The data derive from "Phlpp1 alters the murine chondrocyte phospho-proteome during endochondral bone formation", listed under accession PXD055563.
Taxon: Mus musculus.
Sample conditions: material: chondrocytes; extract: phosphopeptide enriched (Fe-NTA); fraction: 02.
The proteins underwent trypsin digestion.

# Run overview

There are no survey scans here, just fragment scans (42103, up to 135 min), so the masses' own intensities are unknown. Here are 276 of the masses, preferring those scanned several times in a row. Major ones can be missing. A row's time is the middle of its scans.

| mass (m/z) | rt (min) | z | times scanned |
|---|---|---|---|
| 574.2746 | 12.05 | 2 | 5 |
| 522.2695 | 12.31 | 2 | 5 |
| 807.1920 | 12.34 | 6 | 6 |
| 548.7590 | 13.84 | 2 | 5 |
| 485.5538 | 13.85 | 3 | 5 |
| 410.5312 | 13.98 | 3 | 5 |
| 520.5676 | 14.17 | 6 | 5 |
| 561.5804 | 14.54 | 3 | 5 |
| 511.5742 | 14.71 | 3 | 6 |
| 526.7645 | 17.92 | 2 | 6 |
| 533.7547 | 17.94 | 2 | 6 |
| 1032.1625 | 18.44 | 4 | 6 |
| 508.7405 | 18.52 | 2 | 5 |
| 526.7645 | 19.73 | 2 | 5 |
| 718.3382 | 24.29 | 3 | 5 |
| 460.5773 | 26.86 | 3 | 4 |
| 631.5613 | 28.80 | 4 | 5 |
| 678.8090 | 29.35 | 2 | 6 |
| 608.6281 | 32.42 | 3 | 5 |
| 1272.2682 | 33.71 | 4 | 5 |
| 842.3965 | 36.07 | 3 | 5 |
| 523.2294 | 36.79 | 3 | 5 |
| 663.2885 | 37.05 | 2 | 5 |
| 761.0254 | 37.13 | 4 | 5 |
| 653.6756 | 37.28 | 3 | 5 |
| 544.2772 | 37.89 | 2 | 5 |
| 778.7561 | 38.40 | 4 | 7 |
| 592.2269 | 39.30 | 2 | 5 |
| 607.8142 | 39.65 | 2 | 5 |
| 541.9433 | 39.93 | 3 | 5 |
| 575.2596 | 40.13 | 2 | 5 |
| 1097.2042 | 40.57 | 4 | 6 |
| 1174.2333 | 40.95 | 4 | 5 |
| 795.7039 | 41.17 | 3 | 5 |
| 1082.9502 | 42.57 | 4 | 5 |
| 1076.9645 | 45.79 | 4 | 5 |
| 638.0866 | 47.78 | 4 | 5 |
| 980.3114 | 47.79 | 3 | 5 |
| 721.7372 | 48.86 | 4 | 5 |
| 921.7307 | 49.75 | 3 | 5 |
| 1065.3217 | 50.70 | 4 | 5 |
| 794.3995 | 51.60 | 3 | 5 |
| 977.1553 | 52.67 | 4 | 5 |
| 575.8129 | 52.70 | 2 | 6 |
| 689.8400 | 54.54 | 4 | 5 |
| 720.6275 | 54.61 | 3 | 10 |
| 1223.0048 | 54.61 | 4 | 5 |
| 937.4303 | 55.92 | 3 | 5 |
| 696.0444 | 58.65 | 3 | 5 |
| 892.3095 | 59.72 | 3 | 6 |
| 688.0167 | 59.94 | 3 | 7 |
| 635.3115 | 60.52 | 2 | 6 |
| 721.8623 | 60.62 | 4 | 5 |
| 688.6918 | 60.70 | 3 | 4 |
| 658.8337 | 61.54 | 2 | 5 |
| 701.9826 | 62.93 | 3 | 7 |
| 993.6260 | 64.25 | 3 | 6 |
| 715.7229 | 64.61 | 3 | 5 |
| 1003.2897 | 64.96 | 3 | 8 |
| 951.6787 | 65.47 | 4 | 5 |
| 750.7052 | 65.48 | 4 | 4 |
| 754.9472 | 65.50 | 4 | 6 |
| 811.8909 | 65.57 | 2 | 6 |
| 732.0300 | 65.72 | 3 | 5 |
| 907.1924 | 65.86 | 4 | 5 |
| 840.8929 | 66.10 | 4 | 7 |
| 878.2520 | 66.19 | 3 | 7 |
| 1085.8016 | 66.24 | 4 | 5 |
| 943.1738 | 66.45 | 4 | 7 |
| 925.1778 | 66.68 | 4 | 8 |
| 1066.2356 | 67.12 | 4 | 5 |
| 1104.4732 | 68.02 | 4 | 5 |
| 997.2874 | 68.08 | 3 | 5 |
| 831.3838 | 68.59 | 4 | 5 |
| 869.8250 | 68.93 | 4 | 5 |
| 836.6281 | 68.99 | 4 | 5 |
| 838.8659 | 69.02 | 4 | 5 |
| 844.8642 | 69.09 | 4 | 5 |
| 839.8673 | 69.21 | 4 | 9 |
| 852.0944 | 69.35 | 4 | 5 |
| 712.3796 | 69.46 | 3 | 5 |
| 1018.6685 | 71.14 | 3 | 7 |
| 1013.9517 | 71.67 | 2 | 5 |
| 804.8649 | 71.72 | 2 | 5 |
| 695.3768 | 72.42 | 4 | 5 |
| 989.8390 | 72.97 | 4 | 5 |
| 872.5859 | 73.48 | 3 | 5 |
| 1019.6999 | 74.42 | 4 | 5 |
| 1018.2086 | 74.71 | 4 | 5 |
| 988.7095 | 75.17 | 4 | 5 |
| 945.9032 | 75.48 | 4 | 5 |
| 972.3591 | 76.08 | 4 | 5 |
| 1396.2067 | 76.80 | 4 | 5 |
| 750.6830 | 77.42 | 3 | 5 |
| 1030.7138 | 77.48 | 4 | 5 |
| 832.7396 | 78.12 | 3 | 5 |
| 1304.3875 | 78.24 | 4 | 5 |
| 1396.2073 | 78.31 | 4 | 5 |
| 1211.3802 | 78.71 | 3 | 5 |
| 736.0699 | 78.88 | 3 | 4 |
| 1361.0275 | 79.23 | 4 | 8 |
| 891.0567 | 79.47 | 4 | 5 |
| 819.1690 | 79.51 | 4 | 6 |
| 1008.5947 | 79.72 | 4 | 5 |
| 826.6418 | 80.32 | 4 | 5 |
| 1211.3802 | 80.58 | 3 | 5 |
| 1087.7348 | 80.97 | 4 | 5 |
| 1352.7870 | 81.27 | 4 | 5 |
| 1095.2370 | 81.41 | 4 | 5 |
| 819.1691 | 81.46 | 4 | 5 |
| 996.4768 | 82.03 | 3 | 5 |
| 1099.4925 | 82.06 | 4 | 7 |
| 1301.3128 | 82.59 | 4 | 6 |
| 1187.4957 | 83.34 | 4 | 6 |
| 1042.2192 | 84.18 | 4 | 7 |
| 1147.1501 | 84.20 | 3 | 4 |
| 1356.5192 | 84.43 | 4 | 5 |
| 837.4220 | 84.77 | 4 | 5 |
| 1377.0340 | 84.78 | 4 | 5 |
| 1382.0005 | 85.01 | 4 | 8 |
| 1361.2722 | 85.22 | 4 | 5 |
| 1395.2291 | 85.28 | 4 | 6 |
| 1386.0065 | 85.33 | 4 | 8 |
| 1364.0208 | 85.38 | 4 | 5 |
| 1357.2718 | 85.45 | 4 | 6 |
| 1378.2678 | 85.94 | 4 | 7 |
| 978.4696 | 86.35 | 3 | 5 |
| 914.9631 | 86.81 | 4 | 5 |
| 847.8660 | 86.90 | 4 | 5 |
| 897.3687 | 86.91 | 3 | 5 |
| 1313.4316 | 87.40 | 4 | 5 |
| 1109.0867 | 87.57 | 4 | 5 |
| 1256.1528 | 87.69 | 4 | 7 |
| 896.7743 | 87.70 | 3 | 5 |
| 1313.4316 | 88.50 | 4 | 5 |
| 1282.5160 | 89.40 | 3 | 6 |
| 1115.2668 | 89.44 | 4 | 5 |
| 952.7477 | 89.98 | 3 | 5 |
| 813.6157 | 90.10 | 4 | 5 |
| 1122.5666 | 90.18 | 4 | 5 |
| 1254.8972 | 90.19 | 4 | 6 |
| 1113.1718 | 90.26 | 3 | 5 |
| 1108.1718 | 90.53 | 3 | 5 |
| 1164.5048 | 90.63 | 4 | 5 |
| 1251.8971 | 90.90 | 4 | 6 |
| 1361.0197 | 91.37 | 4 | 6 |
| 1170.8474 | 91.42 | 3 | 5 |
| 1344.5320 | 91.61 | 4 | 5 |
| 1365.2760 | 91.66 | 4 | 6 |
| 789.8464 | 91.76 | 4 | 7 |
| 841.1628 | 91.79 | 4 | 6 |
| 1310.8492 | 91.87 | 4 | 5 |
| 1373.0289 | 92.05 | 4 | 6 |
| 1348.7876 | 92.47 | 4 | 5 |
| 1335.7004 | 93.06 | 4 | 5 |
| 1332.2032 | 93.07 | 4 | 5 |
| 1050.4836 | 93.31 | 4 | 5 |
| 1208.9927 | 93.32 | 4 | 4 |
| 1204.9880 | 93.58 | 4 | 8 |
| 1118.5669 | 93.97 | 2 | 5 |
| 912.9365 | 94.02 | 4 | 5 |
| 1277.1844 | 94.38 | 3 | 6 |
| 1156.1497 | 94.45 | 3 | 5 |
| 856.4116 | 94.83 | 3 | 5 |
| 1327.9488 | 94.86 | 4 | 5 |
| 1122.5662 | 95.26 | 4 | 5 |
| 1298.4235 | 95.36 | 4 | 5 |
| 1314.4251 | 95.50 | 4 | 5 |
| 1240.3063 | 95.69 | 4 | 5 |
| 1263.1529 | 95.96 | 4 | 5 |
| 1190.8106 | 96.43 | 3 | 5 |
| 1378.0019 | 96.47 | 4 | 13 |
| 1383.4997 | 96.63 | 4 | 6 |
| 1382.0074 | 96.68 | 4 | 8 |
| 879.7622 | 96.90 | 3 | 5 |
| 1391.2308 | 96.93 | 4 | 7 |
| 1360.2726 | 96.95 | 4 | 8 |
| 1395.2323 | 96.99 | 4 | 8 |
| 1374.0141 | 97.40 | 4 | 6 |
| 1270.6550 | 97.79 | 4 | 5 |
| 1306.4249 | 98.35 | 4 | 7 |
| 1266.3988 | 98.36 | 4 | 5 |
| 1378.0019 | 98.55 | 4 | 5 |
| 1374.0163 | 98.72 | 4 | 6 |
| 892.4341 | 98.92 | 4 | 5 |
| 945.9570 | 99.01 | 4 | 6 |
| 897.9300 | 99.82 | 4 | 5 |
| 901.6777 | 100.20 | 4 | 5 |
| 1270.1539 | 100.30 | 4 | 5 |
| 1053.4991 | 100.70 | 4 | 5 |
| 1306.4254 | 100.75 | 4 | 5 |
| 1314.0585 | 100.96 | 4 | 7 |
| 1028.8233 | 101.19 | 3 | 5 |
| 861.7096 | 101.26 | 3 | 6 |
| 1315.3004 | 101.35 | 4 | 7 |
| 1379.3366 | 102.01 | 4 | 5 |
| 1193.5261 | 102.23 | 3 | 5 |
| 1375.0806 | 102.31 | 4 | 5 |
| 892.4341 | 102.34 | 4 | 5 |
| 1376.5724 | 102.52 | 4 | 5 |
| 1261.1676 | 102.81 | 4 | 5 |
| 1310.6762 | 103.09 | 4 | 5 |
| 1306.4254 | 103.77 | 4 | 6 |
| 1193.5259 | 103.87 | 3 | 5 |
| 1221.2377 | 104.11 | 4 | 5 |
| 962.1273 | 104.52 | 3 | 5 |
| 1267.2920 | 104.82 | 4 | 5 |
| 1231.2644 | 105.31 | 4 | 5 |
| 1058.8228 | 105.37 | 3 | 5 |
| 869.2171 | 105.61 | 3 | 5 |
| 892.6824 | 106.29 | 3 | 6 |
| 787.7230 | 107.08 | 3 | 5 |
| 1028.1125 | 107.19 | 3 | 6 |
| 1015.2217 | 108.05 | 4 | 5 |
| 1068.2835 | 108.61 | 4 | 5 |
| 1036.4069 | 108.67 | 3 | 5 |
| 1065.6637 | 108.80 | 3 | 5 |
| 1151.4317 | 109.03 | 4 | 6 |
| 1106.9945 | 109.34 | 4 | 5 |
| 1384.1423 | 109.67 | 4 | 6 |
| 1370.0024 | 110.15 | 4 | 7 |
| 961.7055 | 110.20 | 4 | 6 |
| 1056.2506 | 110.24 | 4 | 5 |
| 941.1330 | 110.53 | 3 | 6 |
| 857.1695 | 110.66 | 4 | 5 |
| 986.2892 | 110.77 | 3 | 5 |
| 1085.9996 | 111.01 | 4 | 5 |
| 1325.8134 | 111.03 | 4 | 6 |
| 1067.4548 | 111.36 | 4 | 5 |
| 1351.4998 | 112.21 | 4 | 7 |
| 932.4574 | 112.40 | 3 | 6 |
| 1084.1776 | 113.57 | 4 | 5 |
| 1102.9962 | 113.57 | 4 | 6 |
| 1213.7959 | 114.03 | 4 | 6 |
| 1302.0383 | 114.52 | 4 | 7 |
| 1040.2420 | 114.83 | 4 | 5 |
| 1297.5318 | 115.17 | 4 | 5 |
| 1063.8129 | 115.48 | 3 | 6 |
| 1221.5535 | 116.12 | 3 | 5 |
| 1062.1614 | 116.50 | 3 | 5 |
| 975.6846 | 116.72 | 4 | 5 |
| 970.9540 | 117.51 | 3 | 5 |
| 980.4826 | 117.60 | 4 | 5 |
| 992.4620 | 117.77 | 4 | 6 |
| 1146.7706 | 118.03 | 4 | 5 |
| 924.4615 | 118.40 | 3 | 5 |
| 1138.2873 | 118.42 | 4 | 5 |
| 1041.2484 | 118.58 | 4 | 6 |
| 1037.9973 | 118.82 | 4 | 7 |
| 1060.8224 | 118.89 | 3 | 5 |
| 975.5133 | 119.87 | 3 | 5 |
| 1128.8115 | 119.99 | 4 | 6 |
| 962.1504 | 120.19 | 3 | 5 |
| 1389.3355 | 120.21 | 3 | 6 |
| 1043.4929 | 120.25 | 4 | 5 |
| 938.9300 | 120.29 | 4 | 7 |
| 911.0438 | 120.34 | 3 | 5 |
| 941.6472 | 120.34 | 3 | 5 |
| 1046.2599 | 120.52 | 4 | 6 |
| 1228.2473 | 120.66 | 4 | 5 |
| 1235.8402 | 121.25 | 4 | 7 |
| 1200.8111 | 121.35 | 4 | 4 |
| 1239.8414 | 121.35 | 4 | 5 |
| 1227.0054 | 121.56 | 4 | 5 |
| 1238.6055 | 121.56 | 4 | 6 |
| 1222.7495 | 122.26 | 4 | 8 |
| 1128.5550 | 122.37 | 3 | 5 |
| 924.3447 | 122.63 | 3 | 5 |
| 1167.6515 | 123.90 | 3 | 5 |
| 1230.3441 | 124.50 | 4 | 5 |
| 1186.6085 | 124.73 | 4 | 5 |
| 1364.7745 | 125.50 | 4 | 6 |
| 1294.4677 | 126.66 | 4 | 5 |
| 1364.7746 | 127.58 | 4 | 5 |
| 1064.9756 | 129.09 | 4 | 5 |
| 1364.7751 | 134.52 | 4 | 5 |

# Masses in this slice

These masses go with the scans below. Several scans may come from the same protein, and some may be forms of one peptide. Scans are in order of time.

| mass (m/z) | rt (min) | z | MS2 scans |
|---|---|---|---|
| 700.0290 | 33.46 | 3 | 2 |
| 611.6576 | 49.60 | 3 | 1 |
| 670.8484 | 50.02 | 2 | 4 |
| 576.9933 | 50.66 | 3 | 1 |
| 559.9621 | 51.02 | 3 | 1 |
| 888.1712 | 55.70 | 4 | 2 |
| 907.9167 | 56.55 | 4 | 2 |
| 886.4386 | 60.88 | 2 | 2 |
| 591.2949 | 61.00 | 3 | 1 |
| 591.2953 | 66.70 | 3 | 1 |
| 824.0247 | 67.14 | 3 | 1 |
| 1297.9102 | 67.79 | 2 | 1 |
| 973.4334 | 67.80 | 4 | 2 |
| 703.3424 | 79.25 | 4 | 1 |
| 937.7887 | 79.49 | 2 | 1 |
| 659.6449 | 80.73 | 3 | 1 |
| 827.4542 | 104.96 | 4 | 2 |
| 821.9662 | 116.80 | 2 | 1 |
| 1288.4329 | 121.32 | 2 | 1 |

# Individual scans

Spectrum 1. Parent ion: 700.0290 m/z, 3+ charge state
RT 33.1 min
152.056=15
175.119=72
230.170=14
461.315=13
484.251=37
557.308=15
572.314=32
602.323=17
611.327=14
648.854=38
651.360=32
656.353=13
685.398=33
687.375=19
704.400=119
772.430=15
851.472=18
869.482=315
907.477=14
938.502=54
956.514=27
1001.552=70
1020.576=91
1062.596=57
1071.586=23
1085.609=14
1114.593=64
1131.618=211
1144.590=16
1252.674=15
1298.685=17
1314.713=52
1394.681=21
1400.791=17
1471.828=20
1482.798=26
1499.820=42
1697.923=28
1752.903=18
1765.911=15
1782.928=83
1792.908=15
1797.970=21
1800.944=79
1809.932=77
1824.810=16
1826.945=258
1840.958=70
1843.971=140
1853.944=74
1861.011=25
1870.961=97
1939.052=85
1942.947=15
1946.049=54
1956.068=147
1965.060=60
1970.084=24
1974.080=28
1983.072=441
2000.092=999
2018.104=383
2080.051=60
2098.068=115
Shortlist:
1. [TMTpro]-RQDTTRS[Phospho]PSLAPTQR: highly likely, 90%
Protein: Tensin-2 (Tns2, Q8CGB6)
Matched peaks: 869.48 y8, 1131.62 b7-H3PO4, 704.40 b3, 2098.07 prec, 175.12 y1, 1062.60 b6, 938.50 y9-H3PO4, 1499.82 b11-H3PO4, 648.85 y12-H3PO4²⁺, 484.25 y4-NH3, 685.40 y6, 572.31 y5, 1697.92 b13-H3PO4, 1394.68 y12, 687.38 b3-NH3, 851.47 y8-H2O, 772.43 y7, 461.32 b1

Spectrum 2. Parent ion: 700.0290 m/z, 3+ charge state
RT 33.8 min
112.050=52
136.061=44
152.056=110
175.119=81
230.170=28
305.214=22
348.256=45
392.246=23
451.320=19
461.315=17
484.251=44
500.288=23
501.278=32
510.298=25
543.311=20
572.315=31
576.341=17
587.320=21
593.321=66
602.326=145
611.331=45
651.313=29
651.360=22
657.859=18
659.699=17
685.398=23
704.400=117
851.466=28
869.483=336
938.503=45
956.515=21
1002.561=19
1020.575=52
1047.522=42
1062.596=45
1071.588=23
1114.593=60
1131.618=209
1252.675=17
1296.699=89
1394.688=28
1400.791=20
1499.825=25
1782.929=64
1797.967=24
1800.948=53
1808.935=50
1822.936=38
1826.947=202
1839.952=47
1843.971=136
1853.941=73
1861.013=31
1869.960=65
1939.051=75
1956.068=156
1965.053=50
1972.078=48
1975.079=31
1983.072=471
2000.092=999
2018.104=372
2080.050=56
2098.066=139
The same precursor as scan 1. Shared peaks include scan 1's b1, b3, b6, y1, y5, y6, y8 and y12.
Shortlist:
1. [TMTpro]-RQDTTRS[Phospho]PSLAPTQR: highly likely, 90%
Protein: Tensin-2 (Tns2, Q8CGB6)
Matched peaks: 869.48 y8, 1131.62 b7-H3PO4, 2098.07 prec, 704.40 b3, 1296.70 y12-H3PO4, 175.12 y1, 938.50 y9-H3PO4, 1062.60 b6, 484.25 y4-NH3, 501.28 y4, 572.32 y5, 1394.69 y12, 851.47 y8-H2O, 1499.83 b11-H3PO4, 685.40 y6, 305.21 whole tag, 461.32 b1

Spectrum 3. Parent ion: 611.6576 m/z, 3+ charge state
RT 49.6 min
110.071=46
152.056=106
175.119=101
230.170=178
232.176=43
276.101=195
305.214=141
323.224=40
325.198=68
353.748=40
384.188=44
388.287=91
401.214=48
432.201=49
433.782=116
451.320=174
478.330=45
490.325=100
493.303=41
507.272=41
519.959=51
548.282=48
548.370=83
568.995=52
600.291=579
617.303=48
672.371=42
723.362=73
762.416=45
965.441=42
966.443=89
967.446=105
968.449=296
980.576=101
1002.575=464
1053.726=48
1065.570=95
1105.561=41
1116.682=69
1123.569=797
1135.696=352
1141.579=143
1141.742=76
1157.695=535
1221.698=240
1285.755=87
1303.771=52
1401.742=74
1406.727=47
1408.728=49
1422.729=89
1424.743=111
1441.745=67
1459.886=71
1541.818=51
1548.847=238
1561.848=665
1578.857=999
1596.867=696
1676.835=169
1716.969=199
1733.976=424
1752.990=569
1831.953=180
Shortlist:
1. [TMTpro]-K[TMTpro]EISS[Phospho]PARPC[Carbamidomethyl]: about even, 50%
2. [TMTpro]-K[TMTpro]EIS[Phospho]SPARPC[Carbamidomethyl]: less likely, 15%
Protein: Nuclear factor of activated T-cells 5 (Nfat5, Q9WV30), if the peptide is right
Matched peaks for the leading candidate: 600.29 y5, 1135.70 b5-H3PO4, 276.10 y2, 305.21 whole tag, 433.78 b2²⁺, 490.33 b3²⁺, 1459.89 b8-H3PO4, 432.20 y3

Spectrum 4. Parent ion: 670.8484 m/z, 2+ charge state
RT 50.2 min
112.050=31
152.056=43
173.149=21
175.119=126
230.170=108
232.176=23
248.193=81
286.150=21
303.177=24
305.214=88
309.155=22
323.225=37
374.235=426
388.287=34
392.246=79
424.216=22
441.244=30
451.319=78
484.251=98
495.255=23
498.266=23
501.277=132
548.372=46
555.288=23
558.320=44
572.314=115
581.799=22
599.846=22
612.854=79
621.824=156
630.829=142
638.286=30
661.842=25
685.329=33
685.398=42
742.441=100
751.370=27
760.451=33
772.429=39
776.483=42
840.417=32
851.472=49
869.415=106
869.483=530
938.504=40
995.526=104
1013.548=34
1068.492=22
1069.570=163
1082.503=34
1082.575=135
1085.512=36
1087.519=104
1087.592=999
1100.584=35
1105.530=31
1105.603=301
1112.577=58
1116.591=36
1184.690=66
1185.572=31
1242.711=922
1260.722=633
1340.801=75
Compared with scan 1, the neutral mass is about 757.38 Da lighter. Shared peaks include scan 1's y1, y5, y6, y7 and y8.
Shortlist:
1. [TMTpro]-S[Phospho]PSLAPTQR: almost certain, 99%
Protein: Tensin-2 (Tns2, Q8CGB6)
Matched peaks: 869.48 y8, 501.28 y4, 175.12 y1, 572.31 y5, 742.44 b5-H3PO4, 484.25 y4-NH3, 305.21 whole tag, 851.47 y8-H2O, 558.32 b3-H3PO4, 685.40 y6, 772.43 y7, 840.42 b5, 638.29 b3-H2O, 751.37 b4-H2O, 661.84 prec-H2O²⁺, 303.18 y2, 555.29 y5-NH3, 286.15 y2-NH3

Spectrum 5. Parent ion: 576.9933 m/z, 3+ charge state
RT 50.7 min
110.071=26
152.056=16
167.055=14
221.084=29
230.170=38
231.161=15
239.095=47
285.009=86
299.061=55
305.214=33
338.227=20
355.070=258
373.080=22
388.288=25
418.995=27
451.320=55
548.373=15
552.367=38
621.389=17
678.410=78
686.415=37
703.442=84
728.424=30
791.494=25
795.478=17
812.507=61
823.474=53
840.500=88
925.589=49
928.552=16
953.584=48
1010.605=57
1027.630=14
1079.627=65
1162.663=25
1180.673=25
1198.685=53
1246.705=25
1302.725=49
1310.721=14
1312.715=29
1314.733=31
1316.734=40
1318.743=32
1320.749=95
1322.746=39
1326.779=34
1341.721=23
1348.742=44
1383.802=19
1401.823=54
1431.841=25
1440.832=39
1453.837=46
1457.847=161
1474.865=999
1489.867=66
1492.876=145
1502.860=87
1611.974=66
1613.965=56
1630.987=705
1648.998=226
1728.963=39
Shortlist:
1. [TMTpro]-RIEHLGS[Phospho]TK[TMTpro]: highly likely, 90%
Protein: Tensin-2 (Tns2, Q8CGB6)
Matched peaks: 840.50 b4, 703.44 b3, 678.41 y4-H3PO4, 1079.63 b7-H3PO4, 812.51 a4, 1010.61 b6, 451.32 y1, 823.47 b4-NH3, 925.59 a5, 953.58 b5, 1728.96 prec, 552.37 y2, 686.42 b3-NH3, 305.21 whole tag, 110.07 imm. H, 1180.67 b8-H3PO4, 791.49 y5-H3PO4, 621.39 y3-H3PO4, 928.55 y6-H3PO4, 231.16 b1²⁺

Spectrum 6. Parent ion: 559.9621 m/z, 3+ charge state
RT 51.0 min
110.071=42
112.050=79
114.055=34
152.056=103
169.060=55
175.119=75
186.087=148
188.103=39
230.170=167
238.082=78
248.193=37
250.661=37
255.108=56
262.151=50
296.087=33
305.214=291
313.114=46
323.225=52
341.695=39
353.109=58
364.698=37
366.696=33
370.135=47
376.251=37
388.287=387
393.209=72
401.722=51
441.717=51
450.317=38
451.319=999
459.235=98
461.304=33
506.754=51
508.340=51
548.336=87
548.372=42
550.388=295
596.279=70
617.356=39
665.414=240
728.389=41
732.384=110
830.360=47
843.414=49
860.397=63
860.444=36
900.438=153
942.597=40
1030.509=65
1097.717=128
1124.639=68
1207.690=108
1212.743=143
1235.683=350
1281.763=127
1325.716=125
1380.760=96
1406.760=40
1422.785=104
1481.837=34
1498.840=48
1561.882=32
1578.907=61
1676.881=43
Shortlist:
1. [Acetyl]-AGQS[Phospho]DK[TMTpro]DVK[TMTpro]: almost certain, 99%
Protein: Cytochrome b5 (Cyb5a, P56395)
Matched peaks: 451.32 y1, 550.39 y2, 305.21 whole tag, 665.41 y3, 1212.74 y5, 1097.72 y4, 1281.76 y6-H3PO4, 1030.51 b7-H3PO4, 830.36 S[Phospho]DK[TMTpro]D internal, 114.06 b1

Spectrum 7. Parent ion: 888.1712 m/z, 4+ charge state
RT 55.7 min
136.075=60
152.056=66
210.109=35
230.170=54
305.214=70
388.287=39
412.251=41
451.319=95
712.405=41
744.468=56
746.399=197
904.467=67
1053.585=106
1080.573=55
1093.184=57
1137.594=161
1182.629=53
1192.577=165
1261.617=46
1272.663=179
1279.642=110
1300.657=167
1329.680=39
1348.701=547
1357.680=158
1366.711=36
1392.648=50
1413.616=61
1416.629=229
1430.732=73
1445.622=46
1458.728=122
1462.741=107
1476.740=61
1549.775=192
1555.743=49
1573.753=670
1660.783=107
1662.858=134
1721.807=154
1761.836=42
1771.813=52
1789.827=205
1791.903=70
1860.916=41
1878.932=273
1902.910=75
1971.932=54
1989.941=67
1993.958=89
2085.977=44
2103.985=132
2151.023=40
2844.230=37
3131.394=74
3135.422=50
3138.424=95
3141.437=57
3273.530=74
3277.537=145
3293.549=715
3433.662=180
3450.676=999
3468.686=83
Shortlist:
1. [TMTpro]-RGPNYTSGYGTN[Deamidated]S[Phospho]ELSNPSETESERK[TMTpro]: highly likely, 90%
Protein: RNA-binding protein FXR1 (Fxr1, Q61584)
Matched peaks: 1573.75 b12, 1348.70 y9-H2O, 1878.93 y14-H3PO4, 1549.78 y11-H2O, 1272.66 a9, 1300.66 b9, 1137.59 b8, 1357.68 b10, 1662.86 y12-H2O, 1458.73 b11, 1462.74 y10-H2O, 1053.59 y6, 451.32 y1, 1993.96 y15-H3PO4, 1430.73 a11, 1791.90 y13-H2O, 305.21 whole tag, 136.08 imm. Y, 1080.57 b7, 1971.93 b16-H3PO4, 1182.63 y7, 1771.81 b14-H3PO4, 1555.74 b12-H2O, 2085.98 b17-H3PO4, 712.41 b4-NH3, 412.25 y4²⁺, 1329.68 a10, 1366.71 y9

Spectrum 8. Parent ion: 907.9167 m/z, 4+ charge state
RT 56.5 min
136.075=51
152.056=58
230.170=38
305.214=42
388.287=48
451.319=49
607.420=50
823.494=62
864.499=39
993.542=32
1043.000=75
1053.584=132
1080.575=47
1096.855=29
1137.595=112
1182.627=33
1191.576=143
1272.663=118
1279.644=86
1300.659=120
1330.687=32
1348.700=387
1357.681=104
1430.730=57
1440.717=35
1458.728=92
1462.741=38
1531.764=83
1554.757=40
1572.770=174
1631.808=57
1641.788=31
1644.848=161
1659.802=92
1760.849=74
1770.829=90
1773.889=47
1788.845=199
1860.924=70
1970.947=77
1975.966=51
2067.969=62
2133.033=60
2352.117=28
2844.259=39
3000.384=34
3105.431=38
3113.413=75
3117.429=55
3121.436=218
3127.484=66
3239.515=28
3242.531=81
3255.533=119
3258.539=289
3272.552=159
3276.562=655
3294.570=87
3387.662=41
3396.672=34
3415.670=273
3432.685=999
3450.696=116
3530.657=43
Against scan 7, the neutral mass is about 78.98 Da heavier. The peaks in common include scan 7's b7, b8, b9, b10, b11, y1, y6 and y7.
Shortlist:
1. [TMTpro]-RGPNYTSGYGTNSELS[Phospho]NPS[Phospho]ETESERK[TMTpro]: almost certain, 98%
Protein: RNA-binding protein FXR1 (Fxr1, Q61584)
Matched peaks: 1348.70 y9-H3PO4, 1788.85 b14, 1572.77 b12, 1053.58 y6, 1300.66 b9, 1272.66 a9, 1137.60 b8, 1357.68 b10, 1458.73 b11, 1659.80 b13, 1770.83 b14-H2O, 1970.95 b16-H3PO4, 1043.00 b17-H3PO4²⁺, 1760.85 a14, 823.49 y4, 1631.81 a13, 1430.73 a11, 136.08 imm. Y, 607.42 y2, 451.32 y1, 1080.58 b7, 305.21 whole tag, 1554.76 b12-H2O, 1462.74 y10-H3PO4, 1440.72 b11-H2O, 1182.63 y7, 993.54 b6, 1641.79 b13-H2O

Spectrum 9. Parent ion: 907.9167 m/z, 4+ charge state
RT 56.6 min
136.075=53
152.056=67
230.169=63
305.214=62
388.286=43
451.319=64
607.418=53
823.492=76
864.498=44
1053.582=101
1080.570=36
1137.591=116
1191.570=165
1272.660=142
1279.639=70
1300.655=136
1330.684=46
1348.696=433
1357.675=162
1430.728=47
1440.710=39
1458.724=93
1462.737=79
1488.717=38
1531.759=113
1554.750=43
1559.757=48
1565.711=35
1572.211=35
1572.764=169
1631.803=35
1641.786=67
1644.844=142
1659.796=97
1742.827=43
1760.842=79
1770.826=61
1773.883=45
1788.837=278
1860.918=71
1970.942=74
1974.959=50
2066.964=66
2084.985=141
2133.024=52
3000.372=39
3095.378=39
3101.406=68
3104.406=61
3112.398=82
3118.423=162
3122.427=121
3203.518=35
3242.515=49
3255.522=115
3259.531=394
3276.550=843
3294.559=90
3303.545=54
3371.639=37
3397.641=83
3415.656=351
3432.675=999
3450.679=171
Same precursor as scan 8 and at about the same time. The peaks in common include that scan's b11, b12, b13, b14, y1, y2, y4 and y6.
Shortlist:
1. [TMTpro]-RGPNYTSGYGTNSELS[Phospho]NPS[Phospho]ETESERK[TMTpro]: almost certain, 98%
Protein: RNA-binding protein FXR1 (Fxr1, Q61584)
Matched peaks: 1348.70 y9-H3PO4, 1788.84 b14, 1572.76 b12, 1357.68 b10, 1272.66 a9, 2084.99 b17-H3PO4, 1300.66 b9, 1137.59 b8, 1053.58 y6, 1659.80 b13, 1458.72 b11, 1462.74 y10-H3PO4, 1760.84 a14, 823.49 y4, 1970.94 b16-H3PO4, 1641.79 b13-H2O, 451.32 y1, 305.21 whole tag, 1770.83 b14-H2O, 607.42 y2, 136.08 imm. Y, 1430.73 a11, 1554.75 b12-H2O, 1742.83 y12-H3PO4, 1440.71 b11-H2O, 1080.57 b7, 1631.80 a13

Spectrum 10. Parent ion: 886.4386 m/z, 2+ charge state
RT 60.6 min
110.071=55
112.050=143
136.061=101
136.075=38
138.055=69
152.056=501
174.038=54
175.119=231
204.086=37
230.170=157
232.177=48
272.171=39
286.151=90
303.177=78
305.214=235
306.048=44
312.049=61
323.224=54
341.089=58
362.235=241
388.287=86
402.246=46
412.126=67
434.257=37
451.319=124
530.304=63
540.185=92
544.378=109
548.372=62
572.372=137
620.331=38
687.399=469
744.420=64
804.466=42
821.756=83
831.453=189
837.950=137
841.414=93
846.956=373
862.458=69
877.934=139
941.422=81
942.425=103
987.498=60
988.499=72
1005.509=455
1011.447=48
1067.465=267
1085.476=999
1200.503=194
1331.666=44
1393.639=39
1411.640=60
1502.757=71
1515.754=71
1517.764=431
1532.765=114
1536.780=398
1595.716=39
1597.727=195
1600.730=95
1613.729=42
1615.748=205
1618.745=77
Shortlist:
1. [TMTpro]-GPLDGSPY[Phospho]AQVQR: almost certain, 99%
Protein: Tensin-2 (Tns2, Q8CGB6)
Matched peaks: 1085.48 y9, 687.40 b4, 1067.47 y9-H2O, 362.24 b1, 305.21 whole tag, 175.12 y1, 1200.50 y10, 831.45 b6, 572.37 b3, 544.38 a3, 540.19 PY[Phospho]AQ internal, 286.15 y2-NH3, 941.42 y7, 303.18 y2, 412.13 PY[Phospho]A internal, 744.42 b5, 530.30 y4, 341.09 PY[Phospho] internal, 402.25 y3, 136.08 imm. Y

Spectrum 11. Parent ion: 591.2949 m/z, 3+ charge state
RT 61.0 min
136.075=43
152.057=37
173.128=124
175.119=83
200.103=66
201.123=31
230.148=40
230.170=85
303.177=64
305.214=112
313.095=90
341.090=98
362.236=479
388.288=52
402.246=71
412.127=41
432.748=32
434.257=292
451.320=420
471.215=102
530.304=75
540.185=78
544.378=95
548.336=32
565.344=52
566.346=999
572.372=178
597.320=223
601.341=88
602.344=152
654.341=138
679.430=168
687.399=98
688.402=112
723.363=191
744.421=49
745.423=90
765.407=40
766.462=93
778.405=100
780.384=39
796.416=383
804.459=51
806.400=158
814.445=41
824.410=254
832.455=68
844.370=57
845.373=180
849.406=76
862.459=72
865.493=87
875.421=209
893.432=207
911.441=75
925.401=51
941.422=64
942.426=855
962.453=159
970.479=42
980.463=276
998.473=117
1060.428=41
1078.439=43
Same neutral mass as scan 10, in a different charge state and at about the same time. The peaks in common include scan 10's b3, b4, b5, y1, y2, y3, y4 and y7.
Shortlist:
1. [TMTpro]-GPLDGSPY[Phospho]AQVQR: almost certain, 99%
Protein: Tensin-2 (Tns2, Q8CGB6)
Matched peaks: 362.24 b1, 572.37 b3, 305.21 whole tag, 471.22 y7²⁺, 687.40 b4, 544.38 a3, 601.34 y5, 175.12 y1, 530.30 y4, 402.25 y3, 941.42 y7, 303.18 y2, 844.37 y6, 744.42 b5, 136.08 imm. Y

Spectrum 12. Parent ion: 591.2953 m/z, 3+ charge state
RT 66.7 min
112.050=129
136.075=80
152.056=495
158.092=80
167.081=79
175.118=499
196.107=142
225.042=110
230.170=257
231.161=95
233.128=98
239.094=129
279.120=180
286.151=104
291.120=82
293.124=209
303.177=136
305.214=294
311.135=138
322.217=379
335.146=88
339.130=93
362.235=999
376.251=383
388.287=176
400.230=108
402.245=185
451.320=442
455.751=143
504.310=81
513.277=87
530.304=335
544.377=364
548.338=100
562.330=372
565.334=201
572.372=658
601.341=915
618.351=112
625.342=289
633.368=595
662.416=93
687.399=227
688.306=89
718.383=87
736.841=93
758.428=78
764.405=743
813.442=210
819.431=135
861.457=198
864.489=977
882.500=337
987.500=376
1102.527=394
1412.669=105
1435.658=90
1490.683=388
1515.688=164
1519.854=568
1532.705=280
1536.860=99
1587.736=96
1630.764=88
The same precursor as scan 11, but 6 min later. A modification may sit on another residue here, which would move the fragments between the two sites. Shared peaks include that scan's b1, b3, b4, y1, y2, y3, y4 and y5.
Shortlist:
1. [TMTpro]-GPLDGS[Phospho]PYAQVQR: almost certain, 99%
Protein: Tensin-2 (Tns2, Q8CGB6)
Matched peaks: 362.24 b1, 601.34 y5, 764.41 y6, 572.37 b3, 175.12 y1, 1102.53 y10-H3PO4, 987.50 y9-H3PO4, 544.38 a3, 530.30 y4, 305.21 whole tag, 687.40 b4, 813.44 b6-H3PO4, 861.46 y7, 402.25 y3, 303.18 y2, 286.15 y2-NH3, 513.28 y4-NH3, 158.09 y1-NH3, 136.08 imm. Y

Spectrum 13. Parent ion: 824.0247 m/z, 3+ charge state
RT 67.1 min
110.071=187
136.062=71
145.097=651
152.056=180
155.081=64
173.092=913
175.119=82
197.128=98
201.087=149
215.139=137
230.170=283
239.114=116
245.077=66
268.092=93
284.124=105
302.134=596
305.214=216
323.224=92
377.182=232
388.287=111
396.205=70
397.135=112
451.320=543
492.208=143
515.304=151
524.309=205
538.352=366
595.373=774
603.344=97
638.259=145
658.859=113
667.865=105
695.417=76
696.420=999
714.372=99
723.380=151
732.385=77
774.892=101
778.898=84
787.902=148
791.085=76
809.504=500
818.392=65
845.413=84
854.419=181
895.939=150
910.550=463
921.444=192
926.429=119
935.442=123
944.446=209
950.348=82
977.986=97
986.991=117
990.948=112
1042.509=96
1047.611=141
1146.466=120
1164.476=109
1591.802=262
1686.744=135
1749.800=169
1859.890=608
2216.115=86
Shortlist: none found

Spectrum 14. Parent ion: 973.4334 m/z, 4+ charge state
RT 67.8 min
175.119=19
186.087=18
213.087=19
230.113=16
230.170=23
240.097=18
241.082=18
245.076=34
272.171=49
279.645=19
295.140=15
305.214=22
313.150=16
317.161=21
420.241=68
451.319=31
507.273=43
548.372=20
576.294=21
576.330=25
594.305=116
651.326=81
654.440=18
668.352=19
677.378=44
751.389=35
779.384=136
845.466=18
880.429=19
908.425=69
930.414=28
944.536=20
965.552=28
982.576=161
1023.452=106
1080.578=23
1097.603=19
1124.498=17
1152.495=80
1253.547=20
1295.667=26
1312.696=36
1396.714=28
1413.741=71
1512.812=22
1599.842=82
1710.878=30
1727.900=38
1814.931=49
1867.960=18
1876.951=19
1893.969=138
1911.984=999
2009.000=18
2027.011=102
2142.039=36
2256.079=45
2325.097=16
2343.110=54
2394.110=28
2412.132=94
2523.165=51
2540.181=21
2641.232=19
Shortlist:
1. [TMTpro]-DSSGQEDETQS[Phospho]SNDDPSQSVTSQDAQEIIRPR: about even, 60%
2. [TMTpro]-DSSGQEDETQSS[Phospho]NDDPSQSVTSQDAQEIIRPR: less likely, 35%
Protein: Mesoderm induction early response protein 1 (Mier1, Q5UAK0)
Matched peaks for the leading candidate: 1911.98 y17, 982.58 y8, 1893.97 y17-H2O, 779.38 b5, 594.31 b3, 1023.45 b7, 2027.01 y18, 2412.13 y22-H3PO4, 1599.84 y14, 651.33 b4, 1152.50 b8, 1413.74 y12, 908.43 b6, 420.24 b1, 2343.11 y21, 1814.93 y16, 272.17 y2, 2256.08 y20, 507.27 b2, 1727.90 y15, 1312.70 y11, 2142.04 y19, 751.39 a5, 245.08 ED internal, 1710.88 y15-NH3, 965.55 y8-NH3, 1396.71 y12-NH3, 1295.67 y11-NH3, 1080.58 y9-NH3, 1512.81 y13, 305.21 whole tag, 2540.18 y23-H3PO4, 576.29 b3-H2O, 1253.55 b9, 2641.23 y24-H3PO4, 175.12 y1, 880.43 a6, 213.09 DP internal, 1097.60 y9, 186.09 GQ internal, 2009.00 y18-H2O, 654.44 y5, 1124.50 a8, 313.15 PSQ internal, 2325.10 y21-H2O, 230.11 TQ internal, 295.14 PSQ-H2O internal

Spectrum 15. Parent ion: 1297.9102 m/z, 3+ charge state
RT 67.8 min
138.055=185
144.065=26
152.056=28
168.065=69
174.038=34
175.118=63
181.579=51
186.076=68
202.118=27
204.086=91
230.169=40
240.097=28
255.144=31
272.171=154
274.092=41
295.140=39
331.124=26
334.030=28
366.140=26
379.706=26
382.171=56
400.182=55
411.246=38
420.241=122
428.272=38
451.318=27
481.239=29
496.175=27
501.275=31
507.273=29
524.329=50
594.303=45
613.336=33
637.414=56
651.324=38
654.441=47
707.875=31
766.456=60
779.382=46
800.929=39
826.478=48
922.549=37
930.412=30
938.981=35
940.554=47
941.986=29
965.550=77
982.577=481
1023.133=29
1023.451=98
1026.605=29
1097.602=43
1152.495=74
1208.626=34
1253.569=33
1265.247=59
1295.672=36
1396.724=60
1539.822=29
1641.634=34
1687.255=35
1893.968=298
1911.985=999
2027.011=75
Shortlist:
1. [TMTpro]-DSSGQEDETQSS[Phospho]NDDPSQSVTSQDAQEIIRPR selected as M+1: less likely, 35%
2. [TMTpro]-DSSGQEDETQS[Phospho]SNDDPSQSVTSQDAQEIIRPR selected as M+1: less likely, 35%
3. [TMTpro]-DSSGQEDET[Phospho]QSSNDDPSQSVTSQDAQEIIRPR selected as M+1: less likely, 20%
Protein: Mesoderm induction early response protein 1 (Mier1, Q5UAK0)
Matched peaks for the leading candidate: 1911.99 y17, 982.58 y8, 1893.97 y17-H2O, 272.17 y2, 420.24 b1, 1023.45 b7, 965.55 y8-NH3, 2027.01 y18, 1152.50 b8, 175.12 y1, 1396.72 y12-NH3, 766.46 y6-NH3, 637.41 y5-NH3, 400.18 PSQS internal, 524.33 y4-NH3, 654.44 y5, 779.38 b5, 594.30 b3, 1097.60 y9, 651.32 b4, 411.25 y3-NH3, 428.27 y3, 1295.67 y11-NH3, 1687.26 y31-H3PO4²⁺, 1208.63 y10-NH3, 613.34 y10²⁺, 255.14 y2-NH3, 507.27 b2, 331.12 SQD internal

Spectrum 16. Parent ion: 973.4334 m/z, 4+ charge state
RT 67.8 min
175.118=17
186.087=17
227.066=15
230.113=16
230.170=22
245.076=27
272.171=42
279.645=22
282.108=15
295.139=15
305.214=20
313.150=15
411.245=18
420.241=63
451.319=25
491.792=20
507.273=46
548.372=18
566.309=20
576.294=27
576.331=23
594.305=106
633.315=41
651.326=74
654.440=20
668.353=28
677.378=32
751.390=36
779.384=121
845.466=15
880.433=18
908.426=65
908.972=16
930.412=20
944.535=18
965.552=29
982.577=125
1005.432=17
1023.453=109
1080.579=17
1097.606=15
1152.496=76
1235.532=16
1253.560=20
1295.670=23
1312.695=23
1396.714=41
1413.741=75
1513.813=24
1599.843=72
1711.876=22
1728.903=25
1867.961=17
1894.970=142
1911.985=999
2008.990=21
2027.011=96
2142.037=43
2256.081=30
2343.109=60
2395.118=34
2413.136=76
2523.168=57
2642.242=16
Shortlist:
1. [TMTpro]-DSSGQEDETQS[Phospho]SNDDPSQSVTSQDAQEIIRPR: more likely than not, 70%
2. [TMTpro]-DSSGQEDETQSS[Phospho]NDDPSQSVTSQDAQEIIRPR: less likely, 15%
3. [TMTpro]-DSSGQEDET[Phospho]QSSNDDPSQSVTSQDAQEIIRPR: less likely, 15%
Protein: Mesoderm induction early response protein 1 (Mier1, Q5UAK0)
Matched peaks for the leading candidate: 1911.99 y17, 1894.97 y17-NH3, 982.58 y8, 779.38 b5, 1023.45 b7, 594.31 b3, 2027.01 y18, 1152.50 b8, 1413.74 y12, 651.33 b4, 1599.84 y14, 908.43 b6, 420.24 b1, 2343.11 y21, 507.27 b2, 2142.04 y19, 272.17 y2, 1396.71 y12-NH3, 633.32 b4-H2O, 751.39 a5, 2256.08 y20, 965.55 y8-NH3, 576.29 b3-H2O, 245.08 ED internal, 1312.70 y11, 1295.67 y11-NH3, 2008.99 y18-H2O, 654.44 y5, 305.21 whole tag, 566.31 a3, 491.79 y8²⁺, 411.25 y3-NH3, 880.43 a6, 1080.58 y9-NH3, 186.09 GQ internal, 175.12 y1, 230.11 TQ internal, 1235.53 b9-H2O, 295.14 PSQ-H2O internal, 1097.61 y9, 227.07 ED-H2O internal, 313.15 PSQ internal

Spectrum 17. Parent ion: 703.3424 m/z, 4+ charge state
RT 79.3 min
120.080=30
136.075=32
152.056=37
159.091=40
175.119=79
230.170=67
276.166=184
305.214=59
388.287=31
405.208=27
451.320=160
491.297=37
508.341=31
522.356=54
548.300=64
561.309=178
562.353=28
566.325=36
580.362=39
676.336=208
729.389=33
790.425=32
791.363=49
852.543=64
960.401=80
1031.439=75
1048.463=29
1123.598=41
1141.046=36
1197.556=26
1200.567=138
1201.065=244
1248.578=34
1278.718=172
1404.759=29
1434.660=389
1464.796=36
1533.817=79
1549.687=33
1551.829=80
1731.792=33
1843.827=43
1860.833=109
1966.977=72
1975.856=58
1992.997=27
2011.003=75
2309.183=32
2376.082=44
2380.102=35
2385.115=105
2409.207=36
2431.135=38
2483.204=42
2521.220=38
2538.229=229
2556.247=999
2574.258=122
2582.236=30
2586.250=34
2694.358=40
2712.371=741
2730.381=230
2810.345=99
Shortlist:
1. [TMTpro]-K[TMTpro]DELS[Phospho]DWSLAGEDDRETR: almost certain, 99%
Protein: RNA-binding protein FXR1 (Fxr1, Q61584)
Matched peaks: 1434.66 y12, 676.34 y5, 276.17 y2, 561.31 y4, 1278.72 b6-H3PO4, 1860.83 y16-H3PO4, 2810.35 prec, 960.40 y8-NH3, 1551.83 b8-H3PO4, 175.12 y1, 1031.44 y9-NH3, 852.54 b2, 305.21 whole tag, 1975.86 y17-H3PO4, 791.36 y6, 159.09 imm. W, 491.30 b3²⁺, 1464.80 b7-H3PO4, 1248.58 y11, 1731.79 y15-H3PO4, 1549.69 y13, 1048.46 y9, 405.21 y3

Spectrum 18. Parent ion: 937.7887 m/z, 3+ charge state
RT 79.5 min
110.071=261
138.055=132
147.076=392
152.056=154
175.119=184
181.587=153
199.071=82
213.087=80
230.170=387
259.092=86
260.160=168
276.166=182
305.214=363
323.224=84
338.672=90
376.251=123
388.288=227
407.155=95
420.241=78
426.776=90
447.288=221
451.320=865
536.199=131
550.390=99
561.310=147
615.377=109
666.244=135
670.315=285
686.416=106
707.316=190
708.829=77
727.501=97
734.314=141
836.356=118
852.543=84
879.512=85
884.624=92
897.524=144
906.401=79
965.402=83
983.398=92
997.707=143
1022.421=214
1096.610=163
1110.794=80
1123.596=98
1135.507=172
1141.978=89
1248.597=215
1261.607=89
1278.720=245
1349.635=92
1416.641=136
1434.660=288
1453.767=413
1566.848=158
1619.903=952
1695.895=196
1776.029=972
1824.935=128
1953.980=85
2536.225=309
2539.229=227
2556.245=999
Shortlist:
1. [TMTpro]-K[TMTpro]DELS[Phospho]DWSLAGEDDRETR selected as M+1: about even, 45%
2. [TMTpro]-K[TMTpro]DELSDWS[Phospho]LAGEDDRETR selected as M+1: about even, 45%
Protein: RNA-binding protein FXR1 (Fxr1, Q61584)
Matched peaks for the leading candidate: 305.21 whole tag, 1434.66 y12, 1278.72 b6-H3PO4, 175.12 y1, 276.17 y2, 561.31 y4, 1416.64 y12-H2O, 338.67 y5²⁺, 426.78 b2²⁺, 852.54 b2, 708.83 y12-H2O²⁺

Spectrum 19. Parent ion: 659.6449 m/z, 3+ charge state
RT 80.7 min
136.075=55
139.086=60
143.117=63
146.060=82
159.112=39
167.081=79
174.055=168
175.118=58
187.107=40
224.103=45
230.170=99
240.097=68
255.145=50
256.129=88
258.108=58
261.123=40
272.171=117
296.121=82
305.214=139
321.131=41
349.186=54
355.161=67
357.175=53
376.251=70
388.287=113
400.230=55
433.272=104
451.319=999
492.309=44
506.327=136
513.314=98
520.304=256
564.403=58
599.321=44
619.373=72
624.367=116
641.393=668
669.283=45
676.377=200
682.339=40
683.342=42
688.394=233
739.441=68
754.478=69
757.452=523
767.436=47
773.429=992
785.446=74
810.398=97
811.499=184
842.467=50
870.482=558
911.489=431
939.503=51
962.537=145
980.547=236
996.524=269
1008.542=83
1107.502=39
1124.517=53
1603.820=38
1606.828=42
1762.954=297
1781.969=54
Shortlist:
1. [TMTpro]-AGSVS[Phospho]PGS[Phospho]PPYLQPR: almost certain, 99%
Protein: Tensin-2 (Tns2, Q8CGB6)
Matched peaks: 773.43 y6, 870.48 y7, 996.52 y9-H3PO4, 520.30 b3, 688.39 b5-H3PO4, 676.38 y5, 305.21 whole tag, 272.17 y2, 433.27 b2, 513.31 y4, 785.45 b6-H3PO4, 619.37 b4, 376.25 b1, 175.12 y1, 136.08 imm. Y, 400.23 y3, 939.50 y8-H3PO4, 842.47 b7-H3PO4, 255.15 y2-NH3, 599.32 PPYLQ internal, 492.31 a3

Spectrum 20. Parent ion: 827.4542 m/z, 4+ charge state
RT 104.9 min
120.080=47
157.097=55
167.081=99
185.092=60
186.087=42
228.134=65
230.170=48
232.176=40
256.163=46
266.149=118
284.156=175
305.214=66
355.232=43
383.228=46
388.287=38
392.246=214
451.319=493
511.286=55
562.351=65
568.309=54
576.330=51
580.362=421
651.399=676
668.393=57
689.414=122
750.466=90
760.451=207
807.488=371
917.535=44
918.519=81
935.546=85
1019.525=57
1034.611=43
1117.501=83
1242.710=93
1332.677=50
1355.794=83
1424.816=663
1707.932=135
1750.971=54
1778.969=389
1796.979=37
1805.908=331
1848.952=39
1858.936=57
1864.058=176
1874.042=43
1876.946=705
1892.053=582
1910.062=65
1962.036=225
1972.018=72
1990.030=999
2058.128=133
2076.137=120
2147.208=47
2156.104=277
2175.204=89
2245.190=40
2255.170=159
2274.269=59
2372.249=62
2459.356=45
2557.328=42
Shortlist:
1. [TMTpro]-SPSLAPTQRLS[Phospho]PGEALPSVVQGVAEK[TMTpro]: almost certain, 99%
Protein: Tensin-2 (Tns2, Q8CGB6)
Matched peaks: 1990.03 b16, 1876.95 b15, 651.40 y3, 1424.82 b11-H3PO4, 1892.05 b16-H3PO4, 451.32 y1, 580.36 y2, 1778.97 b15-H3PO4, 807.49 y5, 1805.91 b14, 2156.10 b18-H2O, 1962.04 a16, 392.25 b1, 760.45 b5, 2255.17 b19-H2O, 1707.93 b14-H3PO4, 689.41 b4, 2076.14 b18-H3PO4, 167.08 PS-H2O internal, 1242.71 b9, 750.47 y4, 2175.20 b19-H3PO4, 935.55 y6, 1355.79 b10, 918.52 y6-NH3, 1972.02 b16-H2O, 305.21 whole tag, 228.13 VQ internal, 562.35 y2-H2O, 2372.25 b20, 185.09 PS internal, 2274.27 b20-H3PO4, 1858.94 b15-H2O, 157.10 GV internal, 511.29 PSVVQ internal, 568.31 PSVVQG internal, 576.33 b3, 383.23 LAPT internal, 2459.36 b22-H3PO4, 917.54 y6-H2O, 1034.61 y7, 186.09 QG internal, 2557.33 b22, 1848.95 a15

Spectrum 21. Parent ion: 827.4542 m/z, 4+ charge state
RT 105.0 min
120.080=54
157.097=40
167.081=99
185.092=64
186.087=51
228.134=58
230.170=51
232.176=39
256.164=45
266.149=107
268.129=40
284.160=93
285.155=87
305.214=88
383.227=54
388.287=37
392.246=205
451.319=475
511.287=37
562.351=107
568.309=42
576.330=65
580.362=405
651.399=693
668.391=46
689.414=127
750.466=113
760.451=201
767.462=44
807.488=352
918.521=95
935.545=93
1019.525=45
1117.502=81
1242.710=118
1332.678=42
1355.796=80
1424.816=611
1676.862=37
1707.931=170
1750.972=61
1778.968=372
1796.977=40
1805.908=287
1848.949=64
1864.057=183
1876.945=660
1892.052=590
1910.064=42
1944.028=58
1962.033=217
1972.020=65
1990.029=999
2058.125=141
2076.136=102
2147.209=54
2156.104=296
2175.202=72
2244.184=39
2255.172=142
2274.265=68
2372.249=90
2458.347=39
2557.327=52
Same precursor as scan 20 and at about the same time. Shared peaks include that scan's b20, b22, y1, y2, y3, y4, y5 and y6.
Shortlist:
1. [TMTpro]-SPSLAPTQRLS[Phospho]PGEALPSVVQGVAEK[TMTpro]: almost certain, 99%
Protein: Tensin-2 (Tns2, Q8CGB6)
Matched peaks: 1990.03 b16, 651.40 y3, 1876.95 b15, 1424.82 b11-H3PO4, 1892.05 b16-H3PO4, 451.32 y1, 580.36 y2, 1778.97 b15-H3PO4, 807.49 y5, 2156.10 b18-H2O, 1805.91 b14, 1962.03 a16, 392.25 b1, 760.45 b5, 1707.93 b14-H3PO4, 2255.17 b19-H2O, 689.41 b4, 1242.71 b9, 750.47 y4, 562.35 y2-H2O, 266.15 PSV-H2O internal, 2076.14 b18-H3PO4, 167.08 PS-H2O internal, 918.52 y6-NH3, 935.55 y6, 284.16 PSV internal, 2372.25 b20, 305.21 whole tag, 285.16 VQG internal, 1355.80 b10, 2175.20 b19-H3PO4, 2274.27 b20-H3PO4, 576.33 b3, 1972.02 b16-H2O, 185.09 PS internal, 1848.95 a15, 228.13 VQ internal, 383.23 LAPT internal, 2557.33 b22, 186.09 QG internal, 568.31 PSVVQG internal, 157.10 GV internal, 511.29 PSVVQ internal, 1676.86 b13

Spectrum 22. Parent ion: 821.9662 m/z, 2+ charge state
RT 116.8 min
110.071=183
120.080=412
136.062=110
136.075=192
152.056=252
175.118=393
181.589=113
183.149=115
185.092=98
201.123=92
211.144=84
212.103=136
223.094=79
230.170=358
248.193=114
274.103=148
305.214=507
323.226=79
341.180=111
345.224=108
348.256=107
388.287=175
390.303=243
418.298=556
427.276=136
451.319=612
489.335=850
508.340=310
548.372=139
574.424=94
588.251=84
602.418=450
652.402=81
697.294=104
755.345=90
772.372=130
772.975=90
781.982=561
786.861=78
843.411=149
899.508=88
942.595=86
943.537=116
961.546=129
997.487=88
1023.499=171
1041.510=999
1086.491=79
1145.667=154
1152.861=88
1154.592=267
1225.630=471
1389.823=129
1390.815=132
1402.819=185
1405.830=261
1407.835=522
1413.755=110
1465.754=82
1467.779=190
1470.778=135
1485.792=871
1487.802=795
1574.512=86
Shortlist:
1. [TMTpro]-LALPTAALY[Phospho]GLR: almost certain, 99%
Protein: Tensin-2 (Tns2, Q8CGB6)
Matched peaks: 1041.51 y9, 489.34 b2, 418.30 b1, 305.21 whole tag, 1225.63 y11, 602.42 b3, 175.12 y1, 1154.59 y10, 390.30 a1, 136.08 imm. Y, 1023.50 y9-H2O, 843.41 y7, 772.37 y6, 341.18 PTAA internal, 345.22 y3, 697.29 PTAALY[Phospho] internal, 574.42 a3, 755.35 y6-NH3, 772.98 prec-H3PO4²⁺, 942.60 b7, 588.25 y4

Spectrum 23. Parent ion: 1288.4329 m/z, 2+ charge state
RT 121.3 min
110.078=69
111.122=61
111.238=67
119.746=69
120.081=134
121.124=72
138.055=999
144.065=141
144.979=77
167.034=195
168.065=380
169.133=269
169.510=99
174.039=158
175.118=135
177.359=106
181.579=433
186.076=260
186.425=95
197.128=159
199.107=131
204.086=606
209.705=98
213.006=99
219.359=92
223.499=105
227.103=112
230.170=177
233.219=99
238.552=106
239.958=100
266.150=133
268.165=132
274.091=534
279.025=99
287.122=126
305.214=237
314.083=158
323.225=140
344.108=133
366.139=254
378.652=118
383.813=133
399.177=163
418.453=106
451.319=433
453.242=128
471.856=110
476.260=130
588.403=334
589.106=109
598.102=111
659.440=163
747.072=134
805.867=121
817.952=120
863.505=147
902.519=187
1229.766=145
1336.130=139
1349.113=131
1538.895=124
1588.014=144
Shortlist: not identified

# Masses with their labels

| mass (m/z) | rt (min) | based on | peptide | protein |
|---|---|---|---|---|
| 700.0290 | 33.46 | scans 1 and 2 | [TMTpro]-RQDTTRS[Phospho]PSLAPTQR | Tns2 |
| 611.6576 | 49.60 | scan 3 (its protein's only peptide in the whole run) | [TMTpro]-K[TMTpro]EISS[Phospho]PARPC[Carbamidomethyl] (only a guess) | Nfat5, if the peptide is right (rests on one peptide) |
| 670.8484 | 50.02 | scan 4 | [TMTpro]-S[Phospho]PSLAPTQR | Tns2 |
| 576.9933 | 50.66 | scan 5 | [TMTpro]-RIEHLGS[Phospho]TK[TMTpro] | Tns2 |
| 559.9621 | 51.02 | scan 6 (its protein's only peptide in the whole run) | [Acetyl]-AGQS[Phospho]DK[TMTpro]DVK[TMTpro] | Cyb5a (rests on one peptide) |
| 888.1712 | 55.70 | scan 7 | [TMTpro]-RGPNYTSGYGTN[Deamidated]S[Phospho]ELSNPSETESERK[TMTpro] | Fxr1 |
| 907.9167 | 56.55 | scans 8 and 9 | [TMTpro]-RGPNYTSGYGTNSELS[Phospho]NPS[Phospho]ETESERK[TMTpro] | Fxr1 |
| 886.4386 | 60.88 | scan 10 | [TMTpro]-GPLDGSPY[Phospho]AQVQR | Tns2 |
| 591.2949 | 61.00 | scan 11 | [TMTpro]-GPLDGSPY[Phospho]AQVQR | Tns2 |
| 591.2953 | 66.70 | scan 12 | [TMTpro]-GPLDGS[Phospho]PYAQVQR | Tns2 |
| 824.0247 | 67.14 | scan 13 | unknown | - |
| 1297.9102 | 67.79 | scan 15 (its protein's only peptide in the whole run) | [TMTpro]-DSSGQEDETQSS[Phospho]NDDPSQSVTSQDAQEIIRPR selected as M+1 (site uncertain) | Mier1 (rests on one peptide) |
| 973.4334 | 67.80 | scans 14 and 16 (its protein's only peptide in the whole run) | [TMTpro]-DSSGQEDETQS[Phospho]SNDDPSQSVTSQDAQEIIRPR (site uncertain) | Mier1 (rests on one peptide) |
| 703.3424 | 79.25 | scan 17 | [TMTpro]-K[TMTpro]DELS[Phospho]DWSLAGEDDRETR | Fxr1 |
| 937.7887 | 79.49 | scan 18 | [TMTpro]-K[TMTpro]DELS[Phospho]DWSLAGEDDRETR selected as M+1 (site uncertain) | Fxr1 |
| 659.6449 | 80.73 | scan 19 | [TMTpro]-AGSVS[Phospho]PGS[Phospho]PPYLQPR | Tns2 |
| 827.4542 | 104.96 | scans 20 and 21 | [TMTpro]-SPSLAPTQRLS[Phospho]PGEALPSVVQGVAEK[TMTpro] | Tns2 |
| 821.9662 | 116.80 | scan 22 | [TMTpro]-LALPTAALY[Phospho]GLR | Tns2 |
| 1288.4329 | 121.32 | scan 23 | unknown | - |

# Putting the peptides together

- Scans 1, 2, 4, 5, 10, 11, 12, 19, 20, 21 and 22: 7 peptides of Tensin-2 (Tns2, Q8CGB6). These scans cover residues 96-104, 476-488, 697-708, 828-842 and 925-956 of its 1400 residues.
- Scans 7, 8, 9, 17 and 18: 2 peptides of RNA-binding protein FXR1 (Fxr1, Q61584). These scans cover residues 420-462 of its 677 residues.